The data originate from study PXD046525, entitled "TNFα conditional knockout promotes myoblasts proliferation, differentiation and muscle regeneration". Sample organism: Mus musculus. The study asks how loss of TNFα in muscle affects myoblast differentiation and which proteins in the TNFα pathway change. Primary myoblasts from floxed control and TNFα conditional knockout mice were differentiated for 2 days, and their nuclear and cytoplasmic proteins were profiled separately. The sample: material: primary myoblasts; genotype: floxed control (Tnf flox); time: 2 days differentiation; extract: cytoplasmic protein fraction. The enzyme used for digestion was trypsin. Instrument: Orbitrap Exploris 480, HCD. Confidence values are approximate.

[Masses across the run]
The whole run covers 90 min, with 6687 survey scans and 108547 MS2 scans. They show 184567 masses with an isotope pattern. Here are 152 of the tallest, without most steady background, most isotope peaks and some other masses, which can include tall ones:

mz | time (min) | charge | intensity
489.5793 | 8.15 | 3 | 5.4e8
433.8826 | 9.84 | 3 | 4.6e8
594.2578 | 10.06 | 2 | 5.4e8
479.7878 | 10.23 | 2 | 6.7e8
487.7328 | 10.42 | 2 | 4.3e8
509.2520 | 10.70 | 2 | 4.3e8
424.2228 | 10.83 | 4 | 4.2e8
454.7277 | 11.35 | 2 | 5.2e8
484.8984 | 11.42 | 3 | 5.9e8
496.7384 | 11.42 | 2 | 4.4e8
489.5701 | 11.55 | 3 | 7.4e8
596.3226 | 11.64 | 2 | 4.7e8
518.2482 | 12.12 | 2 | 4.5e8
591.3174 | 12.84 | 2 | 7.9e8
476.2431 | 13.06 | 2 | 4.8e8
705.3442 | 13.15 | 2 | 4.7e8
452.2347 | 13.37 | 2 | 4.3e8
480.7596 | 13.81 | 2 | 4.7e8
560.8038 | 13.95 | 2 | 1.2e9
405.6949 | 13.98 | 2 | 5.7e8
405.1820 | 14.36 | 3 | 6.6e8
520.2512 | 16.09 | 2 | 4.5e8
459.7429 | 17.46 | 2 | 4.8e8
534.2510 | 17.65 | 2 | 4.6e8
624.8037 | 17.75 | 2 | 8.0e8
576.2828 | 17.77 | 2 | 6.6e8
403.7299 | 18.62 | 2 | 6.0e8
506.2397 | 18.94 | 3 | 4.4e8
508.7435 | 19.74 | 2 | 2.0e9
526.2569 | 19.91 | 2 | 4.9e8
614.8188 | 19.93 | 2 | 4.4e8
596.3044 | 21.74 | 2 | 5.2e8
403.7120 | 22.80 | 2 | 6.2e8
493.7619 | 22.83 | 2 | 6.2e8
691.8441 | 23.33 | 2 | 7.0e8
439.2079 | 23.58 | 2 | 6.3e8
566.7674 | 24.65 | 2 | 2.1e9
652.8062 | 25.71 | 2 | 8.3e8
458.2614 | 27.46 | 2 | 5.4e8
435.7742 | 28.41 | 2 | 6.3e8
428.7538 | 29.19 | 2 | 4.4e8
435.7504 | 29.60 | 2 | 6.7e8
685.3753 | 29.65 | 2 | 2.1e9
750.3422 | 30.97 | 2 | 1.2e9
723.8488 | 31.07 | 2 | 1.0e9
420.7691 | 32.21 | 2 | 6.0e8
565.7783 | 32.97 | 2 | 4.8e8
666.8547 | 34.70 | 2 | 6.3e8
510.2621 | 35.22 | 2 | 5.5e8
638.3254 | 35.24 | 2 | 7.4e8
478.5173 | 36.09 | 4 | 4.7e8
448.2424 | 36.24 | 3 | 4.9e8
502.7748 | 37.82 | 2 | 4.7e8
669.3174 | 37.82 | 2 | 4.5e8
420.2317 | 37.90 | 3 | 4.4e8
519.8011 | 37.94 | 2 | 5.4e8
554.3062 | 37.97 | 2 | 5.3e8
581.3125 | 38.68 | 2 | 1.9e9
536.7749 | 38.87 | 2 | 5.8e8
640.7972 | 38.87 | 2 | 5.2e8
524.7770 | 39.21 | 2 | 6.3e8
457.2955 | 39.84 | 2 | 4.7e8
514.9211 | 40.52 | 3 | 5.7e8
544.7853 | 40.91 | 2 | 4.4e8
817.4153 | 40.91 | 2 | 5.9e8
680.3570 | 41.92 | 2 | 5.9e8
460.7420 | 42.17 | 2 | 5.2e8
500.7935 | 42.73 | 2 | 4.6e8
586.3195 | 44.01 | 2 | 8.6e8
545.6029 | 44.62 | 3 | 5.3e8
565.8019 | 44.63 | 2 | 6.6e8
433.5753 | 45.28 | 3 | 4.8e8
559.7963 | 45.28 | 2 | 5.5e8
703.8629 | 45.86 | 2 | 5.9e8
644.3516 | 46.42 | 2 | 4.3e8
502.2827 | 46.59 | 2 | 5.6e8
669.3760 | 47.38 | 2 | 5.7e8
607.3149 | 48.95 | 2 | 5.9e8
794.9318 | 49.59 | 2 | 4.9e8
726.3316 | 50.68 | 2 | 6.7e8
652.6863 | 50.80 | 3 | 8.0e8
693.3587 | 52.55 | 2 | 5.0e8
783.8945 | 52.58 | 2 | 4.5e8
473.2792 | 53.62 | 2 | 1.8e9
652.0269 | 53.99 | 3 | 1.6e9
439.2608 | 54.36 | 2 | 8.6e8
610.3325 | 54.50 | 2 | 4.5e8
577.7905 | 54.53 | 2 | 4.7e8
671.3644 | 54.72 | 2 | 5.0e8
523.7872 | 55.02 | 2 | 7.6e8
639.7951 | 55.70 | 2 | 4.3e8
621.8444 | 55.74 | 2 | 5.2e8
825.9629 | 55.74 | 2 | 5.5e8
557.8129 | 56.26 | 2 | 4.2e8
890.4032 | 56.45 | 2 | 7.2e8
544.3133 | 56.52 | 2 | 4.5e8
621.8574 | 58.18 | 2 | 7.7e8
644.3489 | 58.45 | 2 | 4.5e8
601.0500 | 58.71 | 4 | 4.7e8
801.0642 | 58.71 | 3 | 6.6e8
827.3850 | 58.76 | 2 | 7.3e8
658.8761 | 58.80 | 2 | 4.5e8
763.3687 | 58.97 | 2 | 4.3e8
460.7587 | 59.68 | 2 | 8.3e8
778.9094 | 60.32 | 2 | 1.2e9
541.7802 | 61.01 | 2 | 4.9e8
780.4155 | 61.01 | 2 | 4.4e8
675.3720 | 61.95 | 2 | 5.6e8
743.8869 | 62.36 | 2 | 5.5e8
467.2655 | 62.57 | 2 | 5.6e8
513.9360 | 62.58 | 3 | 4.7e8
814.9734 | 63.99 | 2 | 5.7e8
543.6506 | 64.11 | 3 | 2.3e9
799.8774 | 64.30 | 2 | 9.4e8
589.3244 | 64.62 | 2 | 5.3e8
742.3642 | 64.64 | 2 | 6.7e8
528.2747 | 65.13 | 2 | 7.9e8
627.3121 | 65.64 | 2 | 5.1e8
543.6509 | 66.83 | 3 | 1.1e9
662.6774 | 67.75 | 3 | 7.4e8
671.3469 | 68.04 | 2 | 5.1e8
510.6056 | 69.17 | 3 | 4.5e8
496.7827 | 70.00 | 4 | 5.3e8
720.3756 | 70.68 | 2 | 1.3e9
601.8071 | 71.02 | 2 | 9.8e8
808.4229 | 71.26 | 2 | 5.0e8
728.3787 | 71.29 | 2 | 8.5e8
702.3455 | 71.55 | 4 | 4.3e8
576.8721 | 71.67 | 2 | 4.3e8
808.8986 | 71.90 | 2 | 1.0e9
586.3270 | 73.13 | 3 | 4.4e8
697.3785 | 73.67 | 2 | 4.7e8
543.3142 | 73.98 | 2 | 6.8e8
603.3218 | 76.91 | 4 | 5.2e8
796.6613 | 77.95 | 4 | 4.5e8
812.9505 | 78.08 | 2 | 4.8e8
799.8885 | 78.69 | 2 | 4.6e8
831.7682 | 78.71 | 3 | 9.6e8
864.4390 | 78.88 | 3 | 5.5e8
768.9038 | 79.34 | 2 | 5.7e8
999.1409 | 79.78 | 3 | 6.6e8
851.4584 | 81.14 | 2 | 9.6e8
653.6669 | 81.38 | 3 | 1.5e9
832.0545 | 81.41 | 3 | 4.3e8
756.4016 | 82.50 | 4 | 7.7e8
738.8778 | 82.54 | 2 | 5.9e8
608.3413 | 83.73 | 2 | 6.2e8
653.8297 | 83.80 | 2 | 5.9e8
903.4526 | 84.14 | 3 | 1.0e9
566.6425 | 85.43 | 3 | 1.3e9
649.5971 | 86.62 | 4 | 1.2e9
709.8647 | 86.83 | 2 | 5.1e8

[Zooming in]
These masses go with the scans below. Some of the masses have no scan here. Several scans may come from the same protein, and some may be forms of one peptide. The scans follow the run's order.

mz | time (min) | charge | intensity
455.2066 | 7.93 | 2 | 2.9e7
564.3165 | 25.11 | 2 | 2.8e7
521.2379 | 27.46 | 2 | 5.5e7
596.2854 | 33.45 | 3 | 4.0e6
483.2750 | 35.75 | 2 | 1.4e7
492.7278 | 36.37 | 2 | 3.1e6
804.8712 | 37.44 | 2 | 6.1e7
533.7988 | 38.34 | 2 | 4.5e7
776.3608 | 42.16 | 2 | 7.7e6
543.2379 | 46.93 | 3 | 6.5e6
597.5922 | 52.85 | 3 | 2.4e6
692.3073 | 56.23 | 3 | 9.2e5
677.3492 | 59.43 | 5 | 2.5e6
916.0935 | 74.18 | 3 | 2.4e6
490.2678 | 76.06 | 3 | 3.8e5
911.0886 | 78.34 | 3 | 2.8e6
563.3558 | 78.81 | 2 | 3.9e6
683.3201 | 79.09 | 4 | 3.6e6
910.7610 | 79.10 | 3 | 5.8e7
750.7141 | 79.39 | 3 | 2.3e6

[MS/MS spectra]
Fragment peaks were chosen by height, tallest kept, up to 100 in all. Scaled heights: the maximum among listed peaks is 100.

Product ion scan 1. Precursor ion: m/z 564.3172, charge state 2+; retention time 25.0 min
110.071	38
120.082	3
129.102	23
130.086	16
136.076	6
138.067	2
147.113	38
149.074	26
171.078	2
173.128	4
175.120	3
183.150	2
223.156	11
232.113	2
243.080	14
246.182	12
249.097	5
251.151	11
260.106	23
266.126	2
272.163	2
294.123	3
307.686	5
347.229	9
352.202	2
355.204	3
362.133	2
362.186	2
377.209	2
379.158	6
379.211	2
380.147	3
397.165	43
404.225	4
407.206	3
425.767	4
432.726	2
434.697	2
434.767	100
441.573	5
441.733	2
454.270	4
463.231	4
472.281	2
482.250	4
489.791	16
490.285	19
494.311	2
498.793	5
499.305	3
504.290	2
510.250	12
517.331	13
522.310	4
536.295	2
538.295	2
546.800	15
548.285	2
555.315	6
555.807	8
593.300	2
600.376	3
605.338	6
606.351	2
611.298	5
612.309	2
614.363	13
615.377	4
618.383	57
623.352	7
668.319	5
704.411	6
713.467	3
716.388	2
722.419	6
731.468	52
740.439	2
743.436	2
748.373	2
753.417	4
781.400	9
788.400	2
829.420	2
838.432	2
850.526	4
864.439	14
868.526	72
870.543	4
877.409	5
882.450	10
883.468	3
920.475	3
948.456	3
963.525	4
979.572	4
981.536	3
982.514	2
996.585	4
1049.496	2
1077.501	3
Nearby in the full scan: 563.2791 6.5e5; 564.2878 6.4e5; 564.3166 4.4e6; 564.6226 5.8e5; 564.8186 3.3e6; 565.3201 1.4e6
Peptide call: MQHITGLTVK (prob. 0.99)
What each peak is: y1 (147.113); y2 (246.182); y3 (347.229); y5 (517.331); y6 (618.383); y7 (731.468); y8 (868.526); y8++ (434.767); y9 (996.585); y9++ (498.793); b2 (260.106); b3 (397.165); b4 (510.250); b5 (611.298); b6 (668.319); b7 (781.400); b8 (882.450); b8++ (441.733); y1-H2O (129.102); y1-NH3 (130.086); y6-H2O (600.376); y9-H2O++ (489.791); y9-NH3++ (490.285); b2-NH3 (243.080); b3-H2O (379.158); b8-H2O (864.439); b8-H2O++ (432.726); a2 (232.113); precursor-H2O++ (555.315); precursor-NH3++ (555.807); internal-HI-CO (223.156); internal-HI (251.151); internal-QH (266.126); internal-ITG (272.163); internal-QHI (379.211); imm H (110.071)

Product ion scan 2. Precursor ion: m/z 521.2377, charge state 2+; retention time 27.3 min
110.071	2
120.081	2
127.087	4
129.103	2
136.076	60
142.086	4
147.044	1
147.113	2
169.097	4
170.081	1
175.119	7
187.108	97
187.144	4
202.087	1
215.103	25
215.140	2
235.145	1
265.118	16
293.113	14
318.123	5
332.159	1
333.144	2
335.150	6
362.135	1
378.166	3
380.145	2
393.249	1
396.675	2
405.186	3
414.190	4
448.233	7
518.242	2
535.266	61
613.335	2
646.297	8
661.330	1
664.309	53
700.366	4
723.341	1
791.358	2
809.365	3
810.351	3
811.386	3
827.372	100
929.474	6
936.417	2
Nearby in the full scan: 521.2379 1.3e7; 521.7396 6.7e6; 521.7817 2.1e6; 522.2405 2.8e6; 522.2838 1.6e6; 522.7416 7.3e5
Peptide call: DVYESLC[+57.0215]R (prob. 0.99)
What each peak is: y1 (175.119); y2 (335.150); y3 (448.233); y4 (535.266); y5 (664.309); y6 (827.372); y6++ (414.190); b2 (215.103); b3 (378.166); y2-NH3 (318.123); y4-NH3 (518.242); y5-H2O (646.297); y6-H2O (809.365); y6-NH3 (810.351); y6-H2O++ (405.186); a2 (187.108); internal-YE-CO (265.118); internal-YE (293.113); internal-YES-H2O (362.135); internal-YES (380.145); imm Y (136.076)

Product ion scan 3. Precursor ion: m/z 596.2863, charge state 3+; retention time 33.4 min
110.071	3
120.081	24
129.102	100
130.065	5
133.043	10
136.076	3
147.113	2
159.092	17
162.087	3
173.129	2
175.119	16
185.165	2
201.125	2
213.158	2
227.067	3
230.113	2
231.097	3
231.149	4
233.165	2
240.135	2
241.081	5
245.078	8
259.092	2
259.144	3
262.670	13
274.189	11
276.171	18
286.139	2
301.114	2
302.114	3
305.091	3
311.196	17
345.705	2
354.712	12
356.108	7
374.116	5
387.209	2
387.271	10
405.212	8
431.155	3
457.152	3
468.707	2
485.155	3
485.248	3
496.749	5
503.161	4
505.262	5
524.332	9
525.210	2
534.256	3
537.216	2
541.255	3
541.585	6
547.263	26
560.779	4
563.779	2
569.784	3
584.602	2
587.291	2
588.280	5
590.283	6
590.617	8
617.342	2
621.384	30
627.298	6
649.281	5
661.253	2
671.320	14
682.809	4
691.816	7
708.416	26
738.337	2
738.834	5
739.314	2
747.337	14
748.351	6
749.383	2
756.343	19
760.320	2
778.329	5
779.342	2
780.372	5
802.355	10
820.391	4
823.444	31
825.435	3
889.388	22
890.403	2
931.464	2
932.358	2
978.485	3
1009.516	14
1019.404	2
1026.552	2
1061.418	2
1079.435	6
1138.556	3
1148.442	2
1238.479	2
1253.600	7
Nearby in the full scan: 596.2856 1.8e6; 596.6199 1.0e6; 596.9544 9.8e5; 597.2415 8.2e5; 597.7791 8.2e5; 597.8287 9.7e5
Peptide call: FKEEDEWDSPHIVR (prob. 0.99)
What each peak is: y1 (175.119); y2 (274.189); y3 (387.271); y4 (524.332); y4++ (262.670); y5 (621.384); y5++ (311.196); y6 (708.416); y6++ (354.712); y7 (823.444); y8 (1009.516); y8++ (505.262); y9 (1138.556); y9++ (569.784); y10 (1253.600); y10++ (627.298); y11++ (691.816); y12++ (756.343); y13++ (820.391); y13+++ (547.263); b2 (276.171); b3 (405.212); b4 (534.256); b5 (649.281); b6 (778.329); b8 (1079.435); y6-H2O++ (345.705); y8-NH3++ (496.749); y9-H2O++ (560.779); y11-H2O++ (682.809); y12-H2O++ (747.337); b2-NH3 (259.144); b3-H2O (387.209); b6-H2O (760.320); b8-H2O (1061.418); b9-H2O (1148.442); precursor-H2O+++ (590.283); precursor-NH3+++ (590.617); internal-IV-CO (185.165); internal-IV (213.158); internal-ED-H2O (227.067); internal-EE-CO (231.097); internal-EE-H2O (241.081); internal-ED (245.078); internal-EE (259.092); internal-WD (302.114); internal-DEW (431.155); internal-EEDE (503.161); imm H (110.071); imm F (120.081); imm W (159.092)

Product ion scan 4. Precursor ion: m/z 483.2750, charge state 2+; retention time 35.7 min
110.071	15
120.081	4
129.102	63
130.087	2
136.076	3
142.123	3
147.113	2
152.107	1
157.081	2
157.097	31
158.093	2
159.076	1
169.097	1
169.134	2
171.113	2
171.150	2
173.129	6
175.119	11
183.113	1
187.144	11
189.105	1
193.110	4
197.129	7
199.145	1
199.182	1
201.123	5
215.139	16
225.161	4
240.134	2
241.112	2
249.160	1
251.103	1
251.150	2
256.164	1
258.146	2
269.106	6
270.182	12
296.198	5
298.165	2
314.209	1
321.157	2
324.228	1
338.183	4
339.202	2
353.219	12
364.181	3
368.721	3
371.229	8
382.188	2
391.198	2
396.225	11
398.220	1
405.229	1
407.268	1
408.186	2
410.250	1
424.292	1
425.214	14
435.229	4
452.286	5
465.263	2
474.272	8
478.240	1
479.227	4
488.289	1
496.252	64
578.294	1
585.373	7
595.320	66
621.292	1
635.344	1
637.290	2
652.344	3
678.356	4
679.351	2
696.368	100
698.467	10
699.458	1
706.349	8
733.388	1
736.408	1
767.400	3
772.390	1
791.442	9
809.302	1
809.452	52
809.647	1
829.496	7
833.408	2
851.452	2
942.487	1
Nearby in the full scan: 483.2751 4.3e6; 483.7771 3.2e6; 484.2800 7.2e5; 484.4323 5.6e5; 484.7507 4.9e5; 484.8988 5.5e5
Peptide call: GVLTVASYR (prob. 0.99)
What each peak is: y1 (175.119); y2 (338.183); y3 (425.214); y4 (496.252); y5 (595.320); y5++ (298.165); y6 (696.368); y7 (809.452); y7++ (405.229); b2 (157.097); b3 (270.182); b4 (371.229); y1-NH3 (158.093); y2-NH3 (321.157); y3-NH3 (408.186); y4-H2O (478.240); y4-NH3 (479.227); y5-NH3 (578.294); y6-H2O (678.356); y7-H2O++ (396.225); b4-H2O (353.219); b5-H2O (452.286); a2 (129.102); precursor-H2O++ (474.272); internal-AS (159.076); internal-VA (171.113); internal-TV-CO (173.129); internal-TV-H2O (183.113); internal-LT-CO (187.144); internal-LT-H2O (197.129); internal-TV (201.123); internal-LT (215.139); internal-VAS-H2O (240.134); internal-SY (251.103); internal-VAS (258.146); internal-VLT-H2O (296.198); internal-VLT (314.209); imm Y (136.076)

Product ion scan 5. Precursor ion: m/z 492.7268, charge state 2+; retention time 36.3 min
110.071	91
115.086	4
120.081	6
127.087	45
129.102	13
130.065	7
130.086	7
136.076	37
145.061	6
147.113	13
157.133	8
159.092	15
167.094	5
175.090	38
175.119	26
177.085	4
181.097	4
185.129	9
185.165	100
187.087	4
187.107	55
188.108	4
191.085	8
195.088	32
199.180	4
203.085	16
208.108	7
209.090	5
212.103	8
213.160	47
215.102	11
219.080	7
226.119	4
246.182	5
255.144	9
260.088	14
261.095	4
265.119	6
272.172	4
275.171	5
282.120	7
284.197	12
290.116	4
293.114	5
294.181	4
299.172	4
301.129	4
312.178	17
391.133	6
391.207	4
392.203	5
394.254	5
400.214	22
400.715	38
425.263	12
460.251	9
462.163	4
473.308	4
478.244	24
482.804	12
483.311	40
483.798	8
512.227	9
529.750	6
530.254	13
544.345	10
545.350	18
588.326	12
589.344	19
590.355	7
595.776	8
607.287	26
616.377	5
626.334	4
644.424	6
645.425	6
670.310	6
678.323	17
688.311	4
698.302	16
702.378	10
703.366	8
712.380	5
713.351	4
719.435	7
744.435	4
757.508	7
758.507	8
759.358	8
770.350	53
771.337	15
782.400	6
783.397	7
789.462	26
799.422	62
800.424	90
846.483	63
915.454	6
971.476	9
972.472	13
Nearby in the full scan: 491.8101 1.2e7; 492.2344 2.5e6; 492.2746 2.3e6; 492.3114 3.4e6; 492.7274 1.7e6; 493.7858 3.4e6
Against scan 2, this peptide measures about 57.02 Da lighter. The peaks in common include that scan's b2 and y1. Shifted by that mass: that scan's y4 to 478.244, y5 to 607.287, y6 to 770.350.
Peptide call: DVYESLCR (prob. 0.80); or something else (prob. 0.20)
What each peak is: y1 (175.119); y4 (478.244); y5 (607.287); y6 (770.350); b2 (215.102); a2 (187.107); imm Y (136.076)

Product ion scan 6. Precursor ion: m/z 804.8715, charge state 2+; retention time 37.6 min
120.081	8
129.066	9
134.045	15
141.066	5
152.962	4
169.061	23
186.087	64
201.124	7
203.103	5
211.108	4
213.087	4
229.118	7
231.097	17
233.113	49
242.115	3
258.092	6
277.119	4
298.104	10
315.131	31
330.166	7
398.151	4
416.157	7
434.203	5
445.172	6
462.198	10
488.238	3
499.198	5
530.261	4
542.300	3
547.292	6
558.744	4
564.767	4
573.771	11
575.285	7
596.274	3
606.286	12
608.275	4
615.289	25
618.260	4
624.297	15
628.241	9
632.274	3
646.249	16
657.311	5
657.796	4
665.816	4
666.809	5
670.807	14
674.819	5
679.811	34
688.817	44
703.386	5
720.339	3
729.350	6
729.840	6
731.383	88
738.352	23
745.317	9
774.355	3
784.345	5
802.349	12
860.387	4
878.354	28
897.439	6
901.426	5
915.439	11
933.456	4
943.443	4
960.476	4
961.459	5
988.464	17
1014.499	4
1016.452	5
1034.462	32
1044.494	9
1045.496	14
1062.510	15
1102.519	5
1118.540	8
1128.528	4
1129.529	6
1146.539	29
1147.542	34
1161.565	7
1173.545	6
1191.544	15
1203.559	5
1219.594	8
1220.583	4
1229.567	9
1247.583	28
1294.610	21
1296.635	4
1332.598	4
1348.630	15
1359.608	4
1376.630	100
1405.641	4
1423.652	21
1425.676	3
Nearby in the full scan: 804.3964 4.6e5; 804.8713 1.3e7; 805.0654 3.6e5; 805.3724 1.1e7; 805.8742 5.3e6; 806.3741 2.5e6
Peptide call: GQEFLRPC[+57.0215]GTTEVD (prob. 0.99)
What each peak is: y1 (134.045); y2 (233.113); y8 (878.354); y9 (1034.462); y10 (1147.542); y11 (1294.610); y12 (1423.652); b2 (186.087); b3 (315.131); b4 (462.198); b5 (575.285); b6 (731.383); b8 (988.464); b9 (1045.496); b10 (1146.539); b10++ (573.771); b11 (1247.583); b11++ (624.297); b12 (1376.630); b12++ (688.817); b13++ (738.352); y9-H2O (1016.452); y12-H2O (1405.641); b2-NH3 (169.061); b3-NH3 (298.104); b4-NH3 (445.172); b10-H2O (1128.528); b10-H2O++ (564.767); b11-H2O (1229.567); b11-H2O++ (615.289); b12-NH3 (1359.608); b12-H2O++ (679.811); b13-H2O++ (729.350); b13-NH3++ (729.840); a4 (434.203); a6 (703.386); a8 (960.476); a10 (1118.540); a11 (1219.594); a12 (1348.630); internal-EV-CO (201.124); internal-TT (203.103); internal-EV-H2O (211.108); internal-TE-H2O (213.087); internal-EV (229.118); internal-TE (231.097); internal-PC[+57.0215] (258.092); internal-EF (277.119); internal-TEV (330.166); internal-PC[+57.0215]GT (416.157); internal-PC[+57.0215]GTTE (646.249); imm F (120.081)

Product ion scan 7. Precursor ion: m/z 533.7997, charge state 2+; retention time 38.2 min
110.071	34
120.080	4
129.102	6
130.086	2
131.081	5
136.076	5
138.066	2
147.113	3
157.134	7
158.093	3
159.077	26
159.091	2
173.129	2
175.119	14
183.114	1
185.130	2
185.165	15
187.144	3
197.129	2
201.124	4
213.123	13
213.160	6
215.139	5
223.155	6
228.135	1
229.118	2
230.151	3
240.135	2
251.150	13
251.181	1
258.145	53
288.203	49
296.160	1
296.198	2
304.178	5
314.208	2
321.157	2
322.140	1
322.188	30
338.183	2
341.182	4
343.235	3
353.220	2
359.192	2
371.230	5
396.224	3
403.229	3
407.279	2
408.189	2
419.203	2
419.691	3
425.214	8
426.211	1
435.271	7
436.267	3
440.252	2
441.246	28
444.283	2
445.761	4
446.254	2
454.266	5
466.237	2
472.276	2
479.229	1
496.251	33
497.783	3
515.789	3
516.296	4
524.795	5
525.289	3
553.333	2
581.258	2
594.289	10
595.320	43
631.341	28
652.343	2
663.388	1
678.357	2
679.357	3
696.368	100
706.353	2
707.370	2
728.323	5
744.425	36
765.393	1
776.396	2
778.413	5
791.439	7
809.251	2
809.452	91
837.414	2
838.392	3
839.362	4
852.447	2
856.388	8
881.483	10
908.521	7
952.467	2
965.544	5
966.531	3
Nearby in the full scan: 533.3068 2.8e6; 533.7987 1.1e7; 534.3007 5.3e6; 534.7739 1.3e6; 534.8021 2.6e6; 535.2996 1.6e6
Compared with scan 4, this peptide measures about 101.05 Da heavier. Recurring here: scan 4's y1, y2, y3, y4, y5, y6 and y7. Moved by the same mass: scan 4's b2 to 258.145 (b3 here), b3 to 371.230 (b4 here), b4 to 472.276 (b5 here).
Peptide call: TGVLTVASYR (prob. 0.99)
What each peak is: y1 (175.119); y2 (338.183); y3 (425.214); y4 (496.251); y5 (595.320); y6 (696.368); y7 (809.452); y8 (908.521); y9 (965.544); b2 (159.077); b3 (258.145); b4 (371.230); b5 (472.276); y1-NH3 (158.093); y2-NH3 (321.157); y3-NH3 (408.189); y4-NH3 (479.229); y6-H2O (678.357); y7-H2O (791.439); y7-H2O++ (396.224); y8-H2O++ (445.761); y8-NH3++ (446.254); b3-H2O (240.135); b4-H2O (353.220); b5-H2O (454.266); b6-H2O (553.333); a2 (131.081); a3 (230.151); a4 (343.235); a5 (444.283); precursor-H2O++ (524.795); precursor-NH3++ (525.289); internal-TV-CO (173.129); internal-TV-H2O (183.114); internal-VL-CO (185.165); internal-LT-CO (187.144); internal-LT-H2O (197.129); internal-TV (201.124); internal-VL (213.160); internal-LT (215.139); internal-VLT-H2O (296.198); internal-VLT (314.208); internal-ASY (322.140); internal-TVAS (359.192); imm Y (136.076)

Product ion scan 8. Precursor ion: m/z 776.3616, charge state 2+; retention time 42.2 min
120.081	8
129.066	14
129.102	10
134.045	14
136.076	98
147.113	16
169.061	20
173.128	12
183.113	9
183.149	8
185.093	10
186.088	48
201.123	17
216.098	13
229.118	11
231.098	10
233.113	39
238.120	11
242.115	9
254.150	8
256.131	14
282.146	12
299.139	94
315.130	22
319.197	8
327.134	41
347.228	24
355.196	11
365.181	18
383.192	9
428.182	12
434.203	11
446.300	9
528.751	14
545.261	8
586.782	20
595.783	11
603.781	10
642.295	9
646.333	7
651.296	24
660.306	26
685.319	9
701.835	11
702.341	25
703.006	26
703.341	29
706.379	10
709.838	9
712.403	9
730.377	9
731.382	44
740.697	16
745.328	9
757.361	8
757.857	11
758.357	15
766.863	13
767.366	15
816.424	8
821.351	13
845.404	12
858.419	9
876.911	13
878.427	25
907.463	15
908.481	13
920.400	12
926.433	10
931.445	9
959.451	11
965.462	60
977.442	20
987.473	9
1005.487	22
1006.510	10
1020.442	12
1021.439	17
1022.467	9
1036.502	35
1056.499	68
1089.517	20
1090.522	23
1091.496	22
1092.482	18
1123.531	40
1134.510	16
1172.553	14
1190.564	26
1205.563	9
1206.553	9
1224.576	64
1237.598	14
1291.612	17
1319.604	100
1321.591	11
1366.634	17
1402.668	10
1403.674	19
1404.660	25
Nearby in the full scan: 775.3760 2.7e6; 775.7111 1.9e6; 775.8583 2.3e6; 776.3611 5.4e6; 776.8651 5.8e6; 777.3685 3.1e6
Compared with scan 6, this peptide measures about 57.02 Da lighter. Recurring here: scan 6's b2, b3, b6, y1 and y2. Shifted by that mass, divided by the ion's charge: scan 6's b8 to 931.445, b10 to 1089.517, b10++ to 545.261, b11 to 1190.564, b11++ to 595.783.
Peptide call: GQEFLRPCGTTEVD (prob. 0.99)
What each peak is: y1 (134.045); y2 (233.113); y9 (977.442); y10 (1090.522); y11 (1237.598); y12 (1366.634); b2 (186.088); b3 (315.130); b6 (731.382); b8 (931.445); b10 (1089.517); b10++ (545.261); b11 (1190.564); b11++ (595.783); b12 (1319.604); b12++ (660.306); b13++ (709.838); b2-NH3 (169.061); b11-H2O (1172.553); b11-H2O++ (586.782); b12-H2O++ (651.296); a12 (1291.612); imm F (120.081)

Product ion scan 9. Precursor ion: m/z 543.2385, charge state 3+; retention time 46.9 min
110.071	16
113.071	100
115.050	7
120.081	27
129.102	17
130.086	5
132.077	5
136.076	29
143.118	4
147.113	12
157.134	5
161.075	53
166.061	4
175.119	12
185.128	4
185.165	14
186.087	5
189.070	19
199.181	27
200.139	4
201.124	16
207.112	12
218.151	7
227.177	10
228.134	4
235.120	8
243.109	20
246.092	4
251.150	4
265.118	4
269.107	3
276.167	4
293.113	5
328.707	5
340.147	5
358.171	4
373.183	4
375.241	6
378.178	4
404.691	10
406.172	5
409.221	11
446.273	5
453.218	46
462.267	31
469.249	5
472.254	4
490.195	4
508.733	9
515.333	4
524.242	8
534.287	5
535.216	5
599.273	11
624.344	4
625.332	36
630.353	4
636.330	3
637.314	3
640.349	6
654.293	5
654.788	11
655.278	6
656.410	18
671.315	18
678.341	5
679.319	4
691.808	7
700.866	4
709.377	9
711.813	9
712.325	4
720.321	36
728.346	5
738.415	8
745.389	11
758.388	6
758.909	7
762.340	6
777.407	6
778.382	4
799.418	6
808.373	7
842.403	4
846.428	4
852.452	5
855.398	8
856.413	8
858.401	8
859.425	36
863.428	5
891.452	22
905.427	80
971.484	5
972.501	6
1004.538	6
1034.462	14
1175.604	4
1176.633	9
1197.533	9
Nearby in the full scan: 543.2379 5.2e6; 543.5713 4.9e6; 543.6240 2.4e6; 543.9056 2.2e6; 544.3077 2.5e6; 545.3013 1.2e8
Peptide call: GMGGQYEPHFDFSR (prob. 0.99)
What each peak is: y1 (175.119); y3 (409.221); y4 (524.242); y5 (671.315); y6 (808.373); y6++ (404.691); y7 (905.427); y7++ (453.218); y8 (1034.462); y9 (1197.533); y9++ (599.273); y11++ (691.808); y12++ (720.321); b2 (189.070); b3 (246.092); y5-NH3 (654.293); y8-H2O++ (508.733); y10-NH3++ (654.788); y12-NH3++ (711.813); a2 (161.075); internal-GGQ (243.109); internal-GGQY (406.172); imm H (110.071); imm F (120.081); imm Y (136.076)

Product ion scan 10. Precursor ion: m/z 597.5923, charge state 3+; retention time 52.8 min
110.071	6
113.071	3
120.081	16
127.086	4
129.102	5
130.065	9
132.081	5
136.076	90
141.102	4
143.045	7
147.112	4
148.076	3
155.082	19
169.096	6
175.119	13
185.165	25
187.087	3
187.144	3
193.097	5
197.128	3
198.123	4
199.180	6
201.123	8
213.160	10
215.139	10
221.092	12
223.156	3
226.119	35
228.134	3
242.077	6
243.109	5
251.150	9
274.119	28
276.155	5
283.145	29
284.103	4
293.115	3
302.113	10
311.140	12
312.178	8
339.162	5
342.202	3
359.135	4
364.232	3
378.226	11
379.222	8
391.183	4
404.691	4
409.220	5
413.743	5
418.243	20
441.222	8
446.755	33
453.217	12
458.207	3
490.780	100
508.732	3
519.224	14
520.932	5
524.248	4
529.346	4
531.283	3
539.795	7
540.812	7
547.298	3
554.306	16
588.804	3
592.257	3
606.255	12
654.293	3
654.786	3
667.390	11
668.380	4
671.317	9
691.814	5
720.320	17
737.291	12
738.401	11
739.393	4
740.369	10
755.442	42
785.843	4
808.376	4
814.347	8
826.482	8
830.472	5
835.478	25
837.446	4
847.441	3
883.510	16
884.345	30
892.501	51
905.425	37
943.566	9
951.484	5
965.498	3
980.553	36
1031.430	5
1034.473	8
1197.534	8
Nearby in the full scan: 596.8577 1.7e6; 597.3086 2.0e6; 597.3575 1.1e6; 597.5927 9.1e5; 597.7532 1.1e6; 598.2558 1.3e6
Compared with scan 9, this peptide measures about 163.06 Da heavier. Shared peaks include scan 9's y6, y6++, y7, y7++, y8, y9, y11++ and y12++.
Peptide call: YGMGGQYEPHFDFSR (prob. 0.99)
What each peak is: y1 (175.119); y3 (409.220); y4 (524.248); y5 (671.317); y6 (808.376); y6++ (404.691); y7 (905.425); y7++ (453.217); y8 (1034.473); y9 (1197.534); y11++ (691.814); y12++ (720.320); y13++ (785.843); y14++ (814.347); b2 (221.092); y5-NH3 (654.293); y8-H2O++ (508.732); y10-NH3++ (654.786); a2 (193.097); internal-GGQ (243.109); imm H (110.071); imm F (120.081); imm Y (136.076)

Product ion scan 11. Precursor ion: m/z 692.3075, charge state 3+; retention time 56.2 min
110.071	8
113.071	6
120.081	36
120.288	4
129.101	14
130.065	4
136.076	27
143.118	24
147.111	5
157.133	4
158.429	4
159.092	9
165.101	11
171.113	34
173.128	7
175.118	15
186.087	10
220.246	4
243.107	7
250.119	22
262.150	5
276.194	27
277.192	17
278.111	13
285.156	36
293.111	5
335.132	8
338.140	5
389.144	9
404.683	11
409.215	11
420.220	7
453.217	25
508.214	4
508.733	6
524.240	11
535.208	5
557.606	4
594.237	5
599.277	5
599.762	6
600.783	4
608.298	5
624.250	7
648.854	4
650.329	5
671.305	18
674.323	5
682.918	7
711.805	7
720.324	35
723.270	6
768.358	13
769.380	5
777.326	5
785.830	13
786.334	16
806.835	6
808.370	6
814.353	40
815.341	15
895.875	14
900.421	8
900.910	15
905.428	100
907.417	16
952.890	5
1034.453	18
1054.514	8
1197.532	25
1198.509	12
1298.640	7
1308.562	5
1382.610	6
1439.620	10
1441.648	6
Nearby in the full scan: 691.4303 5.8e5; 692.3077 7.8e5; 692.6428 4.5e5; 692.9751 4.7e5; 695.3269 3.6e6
Compared with scan 10, this peptide measures about 284.15 Da heavier. Recurring here: that scan's y6++, y7, y7++, y8, y9, y12++, y13++ and y14++.
Peptide call: VANYGMGGQYEPHFDFSR (prob. 0.99)
What each peak is: y1 (175.118); y2 (262.150); y3 (409.215); y4 (524.240); y5 (671.305); y6 (808.370); y6++ (404.683); y7 (905.428); y7++ (453.217); y8 (1034.453); y9 (1197.532); y9++ (599.277); y11 (1382.610); y12 (1439.620); y12++ (720.324); y13++ (785.830); y14++ (814.353); y15++ (895.875); y16++ (952.890); b2 (171.113); b3 (285.156); y8-H2O++ (508.733); y10-NH3 (1308.562); y12-NH3++ (711.805); y13-NH3++ (777.326); a2 (143.118); internal-AN (186.087); internal-GGQ (243.107); internal-NY-CO (250.119); internal-NY (278.111); internal-YE (293.111); internal-NYG (335.132); imm H (110.071); imm F (120.081); imm Y (136.076); y13++ M+1 (786.334)

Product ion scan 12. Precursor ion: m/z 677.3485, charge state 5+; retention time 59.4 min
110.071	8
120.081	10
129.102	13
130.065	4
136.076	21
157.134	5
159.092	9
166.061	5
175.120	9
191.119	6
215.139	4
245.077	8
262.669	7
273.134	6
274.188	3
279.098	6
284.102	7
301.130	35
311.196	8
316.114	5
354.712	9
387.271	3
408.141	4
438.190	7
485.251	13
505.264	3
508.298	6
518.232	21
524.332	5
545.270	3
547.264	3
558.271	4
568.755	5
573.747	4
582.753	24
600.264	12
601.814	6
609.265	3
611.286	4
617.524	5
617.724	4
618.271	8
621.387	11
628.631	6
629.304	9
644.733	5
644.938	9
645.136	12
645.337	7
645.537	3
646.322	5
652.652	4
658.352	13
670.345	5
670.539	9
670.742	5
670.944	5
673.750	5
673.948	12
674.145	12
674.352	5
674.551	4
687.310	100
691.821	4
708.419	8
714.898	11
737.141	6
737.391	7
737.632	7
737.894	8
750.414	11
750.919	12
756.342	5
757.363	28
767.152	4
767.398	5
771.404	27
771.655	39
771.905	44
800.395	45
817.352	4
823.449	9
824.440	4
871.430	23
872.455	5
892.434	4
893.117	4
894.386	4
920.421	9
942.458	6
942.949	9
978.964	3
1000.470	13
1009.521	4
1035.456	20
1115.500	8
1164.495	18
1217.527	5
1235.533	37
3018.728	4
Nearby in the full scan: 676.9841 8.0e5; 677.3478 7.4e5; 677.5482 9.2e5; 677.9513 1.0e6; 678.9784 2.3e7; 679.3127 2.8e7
Compared with scan 3, the neutral mass is about 1595.87 Da heavier. The peaks in common include that scan's y6, y6++, y7, y8, y8++, y11++, y12++ and y13+++.
Peptide call: YHHGNRVPQLLIAPFKEEDEWDSPHIVR (prob. 0.99)
What each peak is: y1 (175.120); y2 (274.188); y3 (387.271); y4 (524.332); y4++ (262.669); y5 (621.387); y5++ (311.196); y6 (708.419); y6++ (354.712); y7 (823.449); y8 (1009.521); y8++ (505.264); y11++ (691.821); y12++ (756.342); y13+++ (547.264); y15++ (942.458); y15+++ (628.631); y27^5 (644.733); b2 (301.130); b3 (438.190); b9++ (545.270); b10++ (601.814); b11++ (658.352); b12++ (714.898); b13++ (750.414); b22+++ (892.434); a2 (273.134); precursor-H2O^5 (673.750); precursor-NH3^5 (673.948); imm H (110.071); imm F (120.081); imm Y (136.076); imm W (159.092); y27^5 M+1 (644.938); y27^5 M+2 (645.136); y27^5 M+3 (645.337); precursor-NH3^5 M+1 (674.145); b13++ M+1 (750.919)

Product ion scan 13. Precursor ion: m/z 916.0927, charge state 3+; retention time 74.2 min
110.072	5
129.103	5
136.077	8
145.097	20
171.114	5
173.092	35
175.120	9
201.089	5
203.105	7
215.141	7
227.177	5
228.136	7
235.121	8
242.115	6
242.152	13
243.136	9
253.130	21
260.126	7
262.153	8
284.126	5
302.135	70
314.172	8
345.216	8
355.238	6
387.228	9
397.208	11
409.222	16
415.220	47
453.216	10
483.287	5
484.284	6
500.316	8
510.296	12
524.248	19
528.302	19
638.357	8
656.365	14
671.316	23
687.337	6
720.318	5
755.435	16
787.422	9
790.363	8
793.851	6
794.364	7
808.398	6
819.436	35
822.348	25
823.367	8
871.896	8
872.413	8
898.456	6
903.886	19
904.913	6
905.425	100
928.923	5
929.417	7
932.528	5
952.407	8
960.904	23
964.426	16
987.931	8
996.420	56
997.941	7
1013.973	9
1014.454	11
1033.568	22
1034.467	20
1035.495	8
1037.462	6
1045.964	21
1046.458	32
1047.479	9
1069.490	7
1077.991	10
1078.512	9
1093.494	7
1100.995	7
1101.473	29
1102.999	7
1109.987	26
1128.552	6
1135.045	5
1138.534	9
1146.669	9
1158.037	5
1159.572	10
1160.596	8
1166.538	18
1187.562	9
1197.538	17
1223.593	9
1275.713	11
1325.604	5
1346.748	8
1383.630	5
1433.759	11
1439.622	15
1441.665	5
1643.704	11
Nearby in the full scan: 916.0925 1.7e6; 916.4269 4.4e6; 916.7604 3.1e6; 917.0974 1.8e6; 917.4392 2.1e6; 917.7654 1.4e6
Against scan 11, the neutral mass is about 671.36 Da heavier. Shared peaks include that scan's y4, y5, y7, y7++, y8, y9, y12 and y12++.
Peptide call: TAELLQVANYGM[+15.9949]GGQYEPHFDFSR (prob. 0.99)
What each peak is: y1 (175.120); y2 (262.153); y3 (409.222); y4 (524.248); y5 (671.316); y7 (905.425); y7++ (453.216); y8 (1034.467); y9 (1197.538); y10 (1325.604); y12 (1439.622); y12++ (720.318); y13++ (793.851); y14 (1643.704); y14++ (822.348); y15++ (903.886); y16++ (960.904); y17++ (996.420); y18++ (1045.964); y19++ (1109.987); y20++ (1166.538); b2 (173.092); b3 (302.135); b4 (415.220); b5 (528.302); b6 (656.365); b7 (755.435); b11 (1160.596); y6-H2O (790.363); y16-NH3++ (952.407); y17-CH4SO++ (964.426); y19-CH4SO++ (1077.991); y19-H2O++ (1100.995); y19-NH3++ (1101.473); b3-H2O (284.126); b4-H2O (397.208); b5-H2O (510.296); b6-H2O (638.357); b20-H2O++ (1102.999); a2 (145.097); a4 (387.228); internal-AE (201.089); internal-EL-CO (215.141); internal-LL (227.177); internal-QV (228.136); internal-PH (235.121); internal-LQ (242.152); internal-EL (243.136); internal-AEL (314.172); internal-LLQ (355.238); imm H (110.072); imm Y (136.077); y18++ M+1 (1046.458)
Likely also present: AVTQSAEITIPVTFEAR/2 at m/z 916.99, with b2 (171.114); b7 (687.337); y7 (819.436); y8 (932.528); y9 (1033.568); y13 (1433.759)

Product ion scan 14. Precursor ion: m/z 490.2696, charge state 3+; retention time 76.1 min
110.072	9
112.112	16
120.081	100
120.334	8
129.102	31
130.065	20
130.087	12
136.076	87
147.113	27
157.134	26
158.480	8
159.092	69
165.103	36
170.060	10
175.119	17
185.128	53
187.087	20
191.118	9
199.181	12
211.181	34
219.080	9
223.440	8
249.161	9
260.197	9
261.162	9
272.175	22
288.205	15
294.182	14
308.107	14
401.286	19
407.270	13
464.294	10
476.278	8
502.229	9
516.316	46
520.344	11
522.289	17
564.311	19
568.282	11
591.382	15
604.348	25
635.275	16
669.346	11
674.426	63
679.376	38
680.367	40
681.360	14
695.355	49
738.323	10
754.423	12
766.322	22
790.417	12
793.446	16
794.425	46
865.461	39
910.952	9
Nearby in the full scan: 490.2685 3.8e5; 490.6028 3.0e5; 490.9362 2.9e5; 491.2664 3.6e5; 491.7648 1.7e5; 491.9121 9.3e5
Peptide call: KGTAVFWYN[+0.9840]LLR (prob. 0.99)
What each peak is: y1 (175.119); y2 (288.205); y3 (401.286); y4 (516.316); y5 (679.376); y6 (865.461); b6 (604.348); b7 (790.417); imm F (120.081); imm Y (136.076); imm W (159.092)

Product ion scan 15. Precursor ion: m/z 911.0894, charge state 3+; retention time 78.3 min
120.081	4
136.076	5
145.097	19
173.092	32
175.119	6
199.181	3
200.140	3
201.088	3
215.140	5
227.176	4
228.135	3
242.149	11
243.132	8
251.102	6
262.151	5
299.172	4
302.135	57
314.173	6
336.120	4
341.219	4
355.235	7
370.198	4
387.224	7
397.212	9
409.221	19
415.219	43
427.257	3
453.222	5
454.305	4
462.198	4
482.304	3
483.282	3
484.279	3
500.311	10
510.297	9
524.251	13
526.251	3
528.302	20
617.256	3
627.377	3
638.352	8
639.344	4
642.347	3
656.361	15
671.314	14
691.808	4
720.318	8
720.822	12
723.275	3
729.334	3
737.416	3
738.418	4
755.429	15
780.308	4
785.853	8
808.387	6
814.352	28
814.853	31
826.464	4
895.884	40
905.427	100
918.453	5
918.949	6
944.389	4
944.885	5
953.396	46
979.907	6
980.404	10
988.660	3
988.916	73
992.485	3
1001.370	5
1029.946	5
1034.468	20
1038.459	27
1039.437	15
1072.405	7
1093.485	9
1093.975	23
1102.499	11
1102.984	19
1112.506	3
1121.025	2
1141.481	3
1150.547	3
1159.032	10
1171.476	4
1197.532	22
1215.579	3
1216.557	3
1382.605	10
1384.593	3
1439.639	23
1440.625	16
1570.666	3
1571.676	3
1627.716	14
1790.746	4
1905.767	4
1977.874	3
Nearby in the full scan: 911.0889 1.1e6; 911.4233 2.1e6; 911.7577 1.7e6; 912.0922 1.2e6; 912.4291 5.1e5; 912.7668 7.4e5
Against scan 13, the neutral mass is about 15.01 Da lighter. Shared peaks include scan 13's y4, y5, y7, y7++, y8, y9, y12 and y12++. Moved by the same mass, divided by the ion's charge: scan 13's y16++ to 953.396, y17++ to 988.916, y18++ to 1038.459, y19++ to 1102.499, y20++ to 1159.032.
Peptide call: TAELLQVAN[+0.9840]YGMGGQYEPHFDFSR (prob. 0.99)
What each peak is: y1 (175.119); y2 (262.151); y3 (409.221); y4 (524.251); y5 (671.314); y6 (808.387); y7 (905.427); y7++ (453.222); y8 (1034.468); y9 (1197.532); y11 (1382.605); y11++ (691.808); y12 (1439.639); y12++ (720.318); y13 (1570.666); y13++ (785.853); y14 (1627.716); y14++ (814.352); y15 (1790.746); y15++ (895.884); y16 (1905.767); y16++ (953.396); y17++ (988.916); y18++ (1038.459); y19++ (1102.499); y20++ (1159.032); y21++ (1215.579); b2 (173.092); b3 (302.135); b4 (415.219); b5 (528.302); b6 (656.361); b7 (755.429); b8 (826.464); y16-H2O++ (944.389); y16-NH3++ (944.885); y17-H2O++ (979.907); y17-NH3++ (980.404); y18-NH3++ (1029.946); y19-H2O++ (1093.485); y19-NH3++ (1093.975); b4-H2O (397.212); b5-H2O (510.297); b6-H2O (638.352); b6-NH3 (639.344); b7-H2O (737.416); a2 (145.097); a4 (387.224); a5 (500.311); internal-LL-CO (199.181); internal-QV-CO (200.140); internal-AE (201.088); internal-EL-CO (215.140); internal-LL (227.176); internal-QV (228.135); internal-LQ (242.149); internal-EL (243.132); internal-QVA (299.172); internal-AEL (314.173); internal-N[+0.9840]YG (336.120); internal-LQV (341.219); internal-LLQ (355.235); internal-AELL (427.257); internal-LLQV (454.305); internal-ELLQ (484.279); imm F (120.081); imm Y (136.076); y12++ M+1 (720.822); y14++ M+1 (814.853); y13 M+1 (1571.676)

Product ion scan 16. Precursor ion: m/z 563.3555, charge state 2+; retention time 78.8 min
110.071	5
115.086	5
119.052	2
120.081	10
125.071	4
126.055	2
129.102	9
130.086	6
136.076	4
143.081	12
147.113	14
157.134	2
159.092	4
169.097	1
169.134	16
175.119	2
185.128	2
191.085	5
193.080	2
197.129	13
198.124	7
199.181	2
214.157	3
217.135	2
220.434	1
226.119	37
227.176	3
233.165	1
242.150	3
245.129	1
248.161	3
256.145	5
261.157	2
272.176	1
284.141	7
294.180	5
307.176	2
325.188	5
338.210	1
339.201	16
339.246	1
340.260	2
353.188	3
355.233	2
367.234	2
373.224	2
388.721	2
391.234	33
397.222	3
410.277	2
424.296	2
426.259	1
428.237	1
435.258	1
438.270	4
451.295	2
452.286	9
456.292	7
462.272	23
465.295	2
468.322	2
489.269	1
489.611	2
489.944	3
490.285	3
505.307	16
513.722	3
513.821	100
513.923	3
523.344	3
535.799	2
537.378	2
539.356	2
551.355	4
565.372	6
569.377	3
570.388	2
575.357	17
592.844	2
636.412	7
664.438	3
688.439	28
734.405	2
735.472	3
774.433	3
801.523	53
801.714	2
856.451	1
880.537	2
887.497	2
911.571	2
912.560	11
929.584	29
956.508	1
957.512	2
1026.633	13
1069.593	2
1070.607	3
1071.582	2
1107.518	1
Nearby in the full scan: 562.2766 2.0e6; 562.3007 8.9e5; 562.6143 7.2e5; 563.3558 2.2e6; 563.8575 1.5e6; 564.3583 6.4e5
Peptide call: VPQLLIAPFK (prob. 0.99)
What each peak is: y1 (147.113); y2 (294.180); y3 (391.234); y4 (462.272); y5 (575.357); y6 (688.439); y7 (801.523); y8 (929.584); y8++ (465.295); y9 (1026.633); y9++ (513.821); b2 (197.129); b3 (325.188); b4 (438.270); b5 (551.355); b6 (664.438); b7 (735.472); y1-H2O (129.102); y1-NH3 (130.086); y3-H2O (373.224); y8-NH3 (912.560); y9-NH3++ (505.307); b3-H2O (307.176); a2 (169.134); a4 (410.277); internal-IA-CO (157.134); internal-AP (169.097); internal-IA (185.128); internal-PQ-CO (198.124); internal-LL-CO (199.181); internal-QL-CO (214.157); internal-PF-CO (217.135); internal-PQ (226.119); internal-LL (227.176); internal-QL (242.150); internal-PF (245.129); internal-PQL (339.201); internal-LLI (340.260); internal-QLL (355.233); internal-PQLL (452.286); internal-QLLI (468.322); internal-PQLLI (565.372); internal-PQLLIA (636.412); imm F (120.081)

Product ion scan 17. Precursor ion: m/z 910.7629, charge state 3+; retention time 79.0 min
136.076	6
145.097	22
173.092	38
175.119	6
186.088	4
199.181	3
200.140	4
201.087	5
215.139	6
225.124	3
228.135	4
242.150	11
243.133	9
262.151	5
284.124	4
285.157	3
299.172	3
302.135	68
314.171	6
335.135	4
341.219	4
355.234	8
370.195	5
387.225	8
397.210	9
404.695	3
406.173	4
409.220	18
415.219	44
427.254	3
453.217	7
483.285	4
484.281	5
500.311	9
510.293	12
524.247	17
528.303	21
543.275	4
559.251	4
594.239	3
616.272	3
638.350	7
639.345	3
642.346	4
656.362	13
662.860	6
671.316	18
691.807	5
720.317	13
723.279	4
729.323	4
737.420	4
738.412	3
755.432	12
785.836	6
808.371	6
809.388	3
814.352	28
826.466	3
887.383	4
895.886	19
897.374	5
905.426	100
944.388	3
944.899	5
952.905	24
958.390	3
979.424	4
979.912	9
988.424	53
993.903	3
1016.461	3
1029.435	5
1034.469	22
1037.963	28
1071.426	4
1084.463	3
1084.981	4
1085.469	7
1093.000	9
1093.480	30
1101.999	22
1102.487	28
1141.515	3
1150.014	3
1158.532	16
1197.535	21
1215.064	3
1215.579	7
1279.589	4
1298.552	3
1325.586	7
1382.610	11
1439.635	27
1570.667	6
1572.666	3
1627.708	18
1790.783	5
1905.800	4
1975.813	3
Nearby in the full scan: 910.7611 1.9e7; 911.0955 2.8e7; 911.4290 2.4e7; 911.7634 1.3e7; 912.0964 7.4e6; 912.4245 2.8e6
Compared with scan 15, the neutral mass is about 0.98 Da lighter. Shared peaks include scan 15's y11++, y12, y12++, y13, y13++, y14, y14++ and y15++. Moved by the same mass, divided by the ion's charge: scan 15's y16++ to 952.905, y17++ to 988.424, y18++ to 1037.963, y19++ to 1101.999, y20++ to 1158.532.
Peptide call: TAELLQVANYGMGGQYEPHFDFSR (prob. 0.99)
What each peak is: y1 (175.119); y2 (262.151); y3 (409.220); y4 (524.247); y5 (671.316); y6 (808.371); y6++ (404.695); y7 (905.426); y7++ (453.217); y8 (1034.469); y9 (1197.535); y10 (1325.586); y11 (1382.610); y11++ (691.807); y12 (1439.635); y12++ (720.317); y13 (1570.667); y13++ (785.836); y14 (1627.708); y14++ (814.352); y15++ (895.886); y16++ (952.905); y17++ (988.424); y18++ (1037.963); y19++ (1101.999); y20++ (1158.532); y21++ (1215.064); y22++ (1279.589); b2 (173.092); b3 (302.135); b4 (415.219); b5 (528.303); b6 (656.362); b7 (755.432); b8 (826.466); y8-H2O (1016.461); y16-NH3++ (944.388); y17-H2O++ (979.424); y17-NH3++ (979.912); y18-NH3++ (1029.435); y19-NH3++ (1093.480); y20-NH3++ (1150.014); b3-H2O (284.124); b4-H2O (397.210); b5-H2O (510.293); b6-H2O (638.350); b7-H2O (737.420); b7-NH3 (738.412); a2 (145.097); a4 (387.225); a5 (500.311); internal-AN (186.088); internal-QV-CO (200.140); internal-AE (201.087); internal-EL-CO (215.139); internal-EL-H2O (225.124); internal-QV (228.135); internal-LQ (242.150); internal-EL (243.133); internal-VAN (285.157); internal-QVA (299.172); internal-AEL (314.171); internal-NYG (335.135); internal-LQV (341.219); internal-LLQ (355.234); internal-ANYG (406.173); internal-AELL (427.254); imm Y (136.076)

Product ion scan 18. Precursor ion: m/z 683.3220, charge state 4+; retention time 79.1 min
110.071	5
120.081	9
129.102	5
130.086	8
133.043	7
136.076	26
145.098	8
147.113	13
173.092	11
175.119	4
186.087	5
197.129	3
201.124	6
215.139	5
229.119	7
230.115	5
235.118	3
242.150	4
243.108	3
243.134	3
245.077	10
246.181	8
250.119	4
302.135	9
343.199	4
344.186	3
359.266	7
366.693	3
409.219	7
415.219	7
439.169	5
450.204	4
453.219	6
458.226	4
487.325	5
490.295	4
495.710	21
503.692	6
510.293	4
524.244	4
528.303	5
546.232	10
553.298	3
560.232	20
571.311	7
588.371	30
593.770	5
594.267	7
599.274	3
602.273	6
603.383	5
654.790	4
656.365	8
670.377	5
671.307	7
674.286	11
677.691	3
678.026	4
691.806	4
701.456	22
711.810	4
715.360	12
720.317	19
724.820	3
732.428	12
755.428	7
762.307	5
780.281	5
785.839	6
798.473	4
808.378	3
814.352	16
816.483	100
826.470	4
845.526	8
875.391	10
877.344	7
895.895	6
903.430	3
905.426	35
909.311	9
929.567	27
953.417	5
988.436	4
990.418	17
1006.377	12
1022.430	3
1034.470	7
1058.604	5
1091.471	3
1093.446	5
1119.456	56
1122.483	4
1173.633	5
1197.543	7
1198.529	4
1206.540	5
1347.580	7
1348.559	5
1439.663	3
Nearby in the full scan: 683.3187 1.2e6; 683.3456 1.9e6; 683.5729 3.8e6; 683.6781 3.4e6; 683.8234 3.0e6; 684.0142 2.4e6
Same neutral mass as scan 17, at another charge and at about the same time. Shared peaks include that scan's y8, y9, y11++, y12++, y13++, y14++, y15++ and y17++.
Peptide call: TAELLQVANYGMGGQYEPHFDFSR (prob. 0.99)
What each peak is: y1 (175.119); y3 (409.219); y4 (524.244); y5 (671.307); y6 (808.378); y7 (905.426); y7++ (453.219); y8 (1034.470); y9 (1197.543); y9++ (599.274); y11++ (691.806); y12++ (720.317); y13++ (785.839); y14++ (814.352); y15++ (895.895); y17++ (988.436); b2 (173.092); b3 (302.135); b4 (415.219); b5 (528.303); b6 (656.365); b7 (755.428); b8 (826.470); y10-NH3++ (654.790); y12-NH3++ (711.810); y21-NH3++ (1206.540); b5-H2O (510.293); a2 (145.098); a8 (798.473); internal-GGQ (243.108); imm H (110.071); imm F (120.081); imm Y (136.076)
Likely also present: IPHFGYC[+57.0215]DEIDLTQLVK/3 at m/z 683.35, with y1 (147.113); y2 (246.181); y3 (359.266); y4 (487.325); y5 (588.371); y6 (701.456); b6 (715.360); y7 (816.483); b7 (875.391); y8 (929.567); b8 (990.418); y9 (1058.604); b9 (1119.456); y10 (1173.633)

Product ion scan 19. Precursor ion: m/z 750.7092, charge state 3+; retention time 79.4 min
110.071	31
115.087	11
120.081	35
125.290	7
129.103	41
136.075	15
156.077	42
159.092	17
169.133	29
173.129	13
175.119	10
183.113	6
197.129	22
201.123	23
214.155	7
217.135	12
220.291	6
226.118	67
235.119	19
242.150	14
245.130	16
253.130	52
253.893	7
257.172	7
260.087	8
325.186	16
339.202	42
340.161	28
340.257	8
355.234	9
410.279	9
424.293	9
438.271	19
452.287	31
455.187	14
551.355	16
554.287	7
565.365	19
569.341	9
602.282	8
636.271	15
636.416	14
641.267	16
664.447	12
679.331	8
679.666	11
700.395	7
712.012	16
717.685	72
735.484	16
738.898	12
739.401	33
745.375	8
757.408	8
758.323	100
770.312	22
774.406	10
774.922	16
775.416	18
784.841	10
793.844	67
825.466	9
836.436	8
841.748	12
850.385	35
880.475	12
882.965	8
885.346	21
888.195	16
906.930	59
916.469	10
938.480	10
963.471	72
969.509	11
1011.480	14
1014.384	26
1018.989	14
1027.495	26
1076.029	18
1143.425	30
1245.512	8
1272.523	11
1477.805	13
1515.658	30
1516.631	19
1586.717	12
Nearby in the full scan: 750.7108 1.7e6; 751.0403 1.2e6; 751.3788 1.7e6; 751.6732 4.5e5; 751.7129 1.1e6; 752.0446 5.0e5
Relative to scan 16, this peptide measures about 1124.41 Da heavier. Recurring here: that scan's b2, b3, b4, b5, b6 and b7. Shifted by that mass, divided by the ion's charge: scan 16's y3 to 1515.658 (y12 here), y8++ to 1027.495 (y17++ here), y9++ to 1076.029 (y18++ here).
Peptide call: VPQLLIAPFKEEDEWDSPH (prob. 0.99)
What each peak is: y1 (156.077); y2 (253.130); y3 (340.161); y4 (455.187); y5 (641.267); y6 (770.312); y7 (885.346); y8 (1014.384); y9 (1143.425); y10++ (636.271); y12 (1515.658); y12++ (758.323); y13++ (793.844); y14++ (850.385); y15++ (906.930); y16++ (963.471); y17++ (1027.495); y18++ (1076.029); y18+++ (717.685); b2 (197.129); b3 (325.186); b4 (438.271); b5 (551.355); b6 (664.447); b7 (735.484); y2-H2O (235.119); y13-H2O++ (784.841); y17-NH3++ (1018.989); a2 (169.133); a4 (410.279); internal-QL-CO (214.155); internal-PF-CO (217.135); internal-PQ (226.118); internal-QL (242.150); internal-PF (245.130); internal-PQL (339.202); internal-QLL (355.234); internal-PQLL (452.287); imm H (110.071); imm F (120.081); imm W (159.092)

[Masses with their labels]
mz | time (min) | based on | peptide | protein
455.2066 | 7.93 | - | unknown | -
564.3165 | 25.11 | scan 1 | MQHITGLTVK | P4ha2
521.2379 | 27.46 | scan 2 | DVYESLC[+57.0215]R | P4ha2
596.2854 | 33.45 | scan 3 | FKEEDEWDSPHIVR | P4ha2
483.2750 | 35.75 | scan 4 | GVLTVASYR | P4ha2
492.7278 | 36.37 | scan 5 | DVYESLCR (uncertain) | P4ha2, if the peptide is right
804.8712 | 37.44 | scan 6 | GQEFLRPC[+57.0215]GTTEVD | P4ha2
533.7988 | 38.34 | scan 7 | TGVLTVASYR | P4ha2
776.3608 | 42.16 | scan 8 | GQEFLRPCGTTEVD | P4ha2
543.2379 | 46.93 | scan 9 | GMGGQYEPHFDFSR | P4ha2
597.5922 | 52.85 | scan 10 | YGMGGQYEPHFDFSR | P4ha2
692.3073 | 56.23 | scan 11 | VANYGMGGQYEPHFDFSR | P4ha2
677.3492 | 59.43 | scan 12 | YHHGNRVPQLLIAPFKEEDEWDSPHIVR | P4ha2
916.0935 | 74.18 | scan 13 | TAELLQVANYGM[+15.9949]GGQYEPHFDFSR | P4ha2
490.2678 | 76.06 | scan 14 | KGTAVFWYN[+0.9840]LLR | P4ha2
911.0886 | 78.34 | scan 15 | TAELLQVAN[+0.9840]YGMGGQYEPHFDFSR | P4ha2
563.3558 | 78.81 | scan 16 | VPQLLIAPFK | P4ha2
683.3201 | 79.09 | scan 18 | TAELLQVANYGMGGQYEPHFDFSR | P4ha2
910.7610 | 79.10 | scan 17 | TAELLQVANYGMGGQYEPHFDFSR | P4ha2
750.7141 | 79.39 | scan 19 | VPQLLIAPFKEEDEWDSPH | P4ha2

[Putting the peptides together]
- Scans 1, 2, 3, 4, 6, 7, 8, 9, 10, 11, 12, 13, 14, 15, 16, 17, 18 and 19: 14 peptides of Prolyl 4-hydroxylase subunit alpha-2 (P4ha2, Q60716). These scans cover residues 290-297, 315-342, 373-382, 404-437, 482-493 and 524-537 of its 537 residues. Scan 5 may belong here too.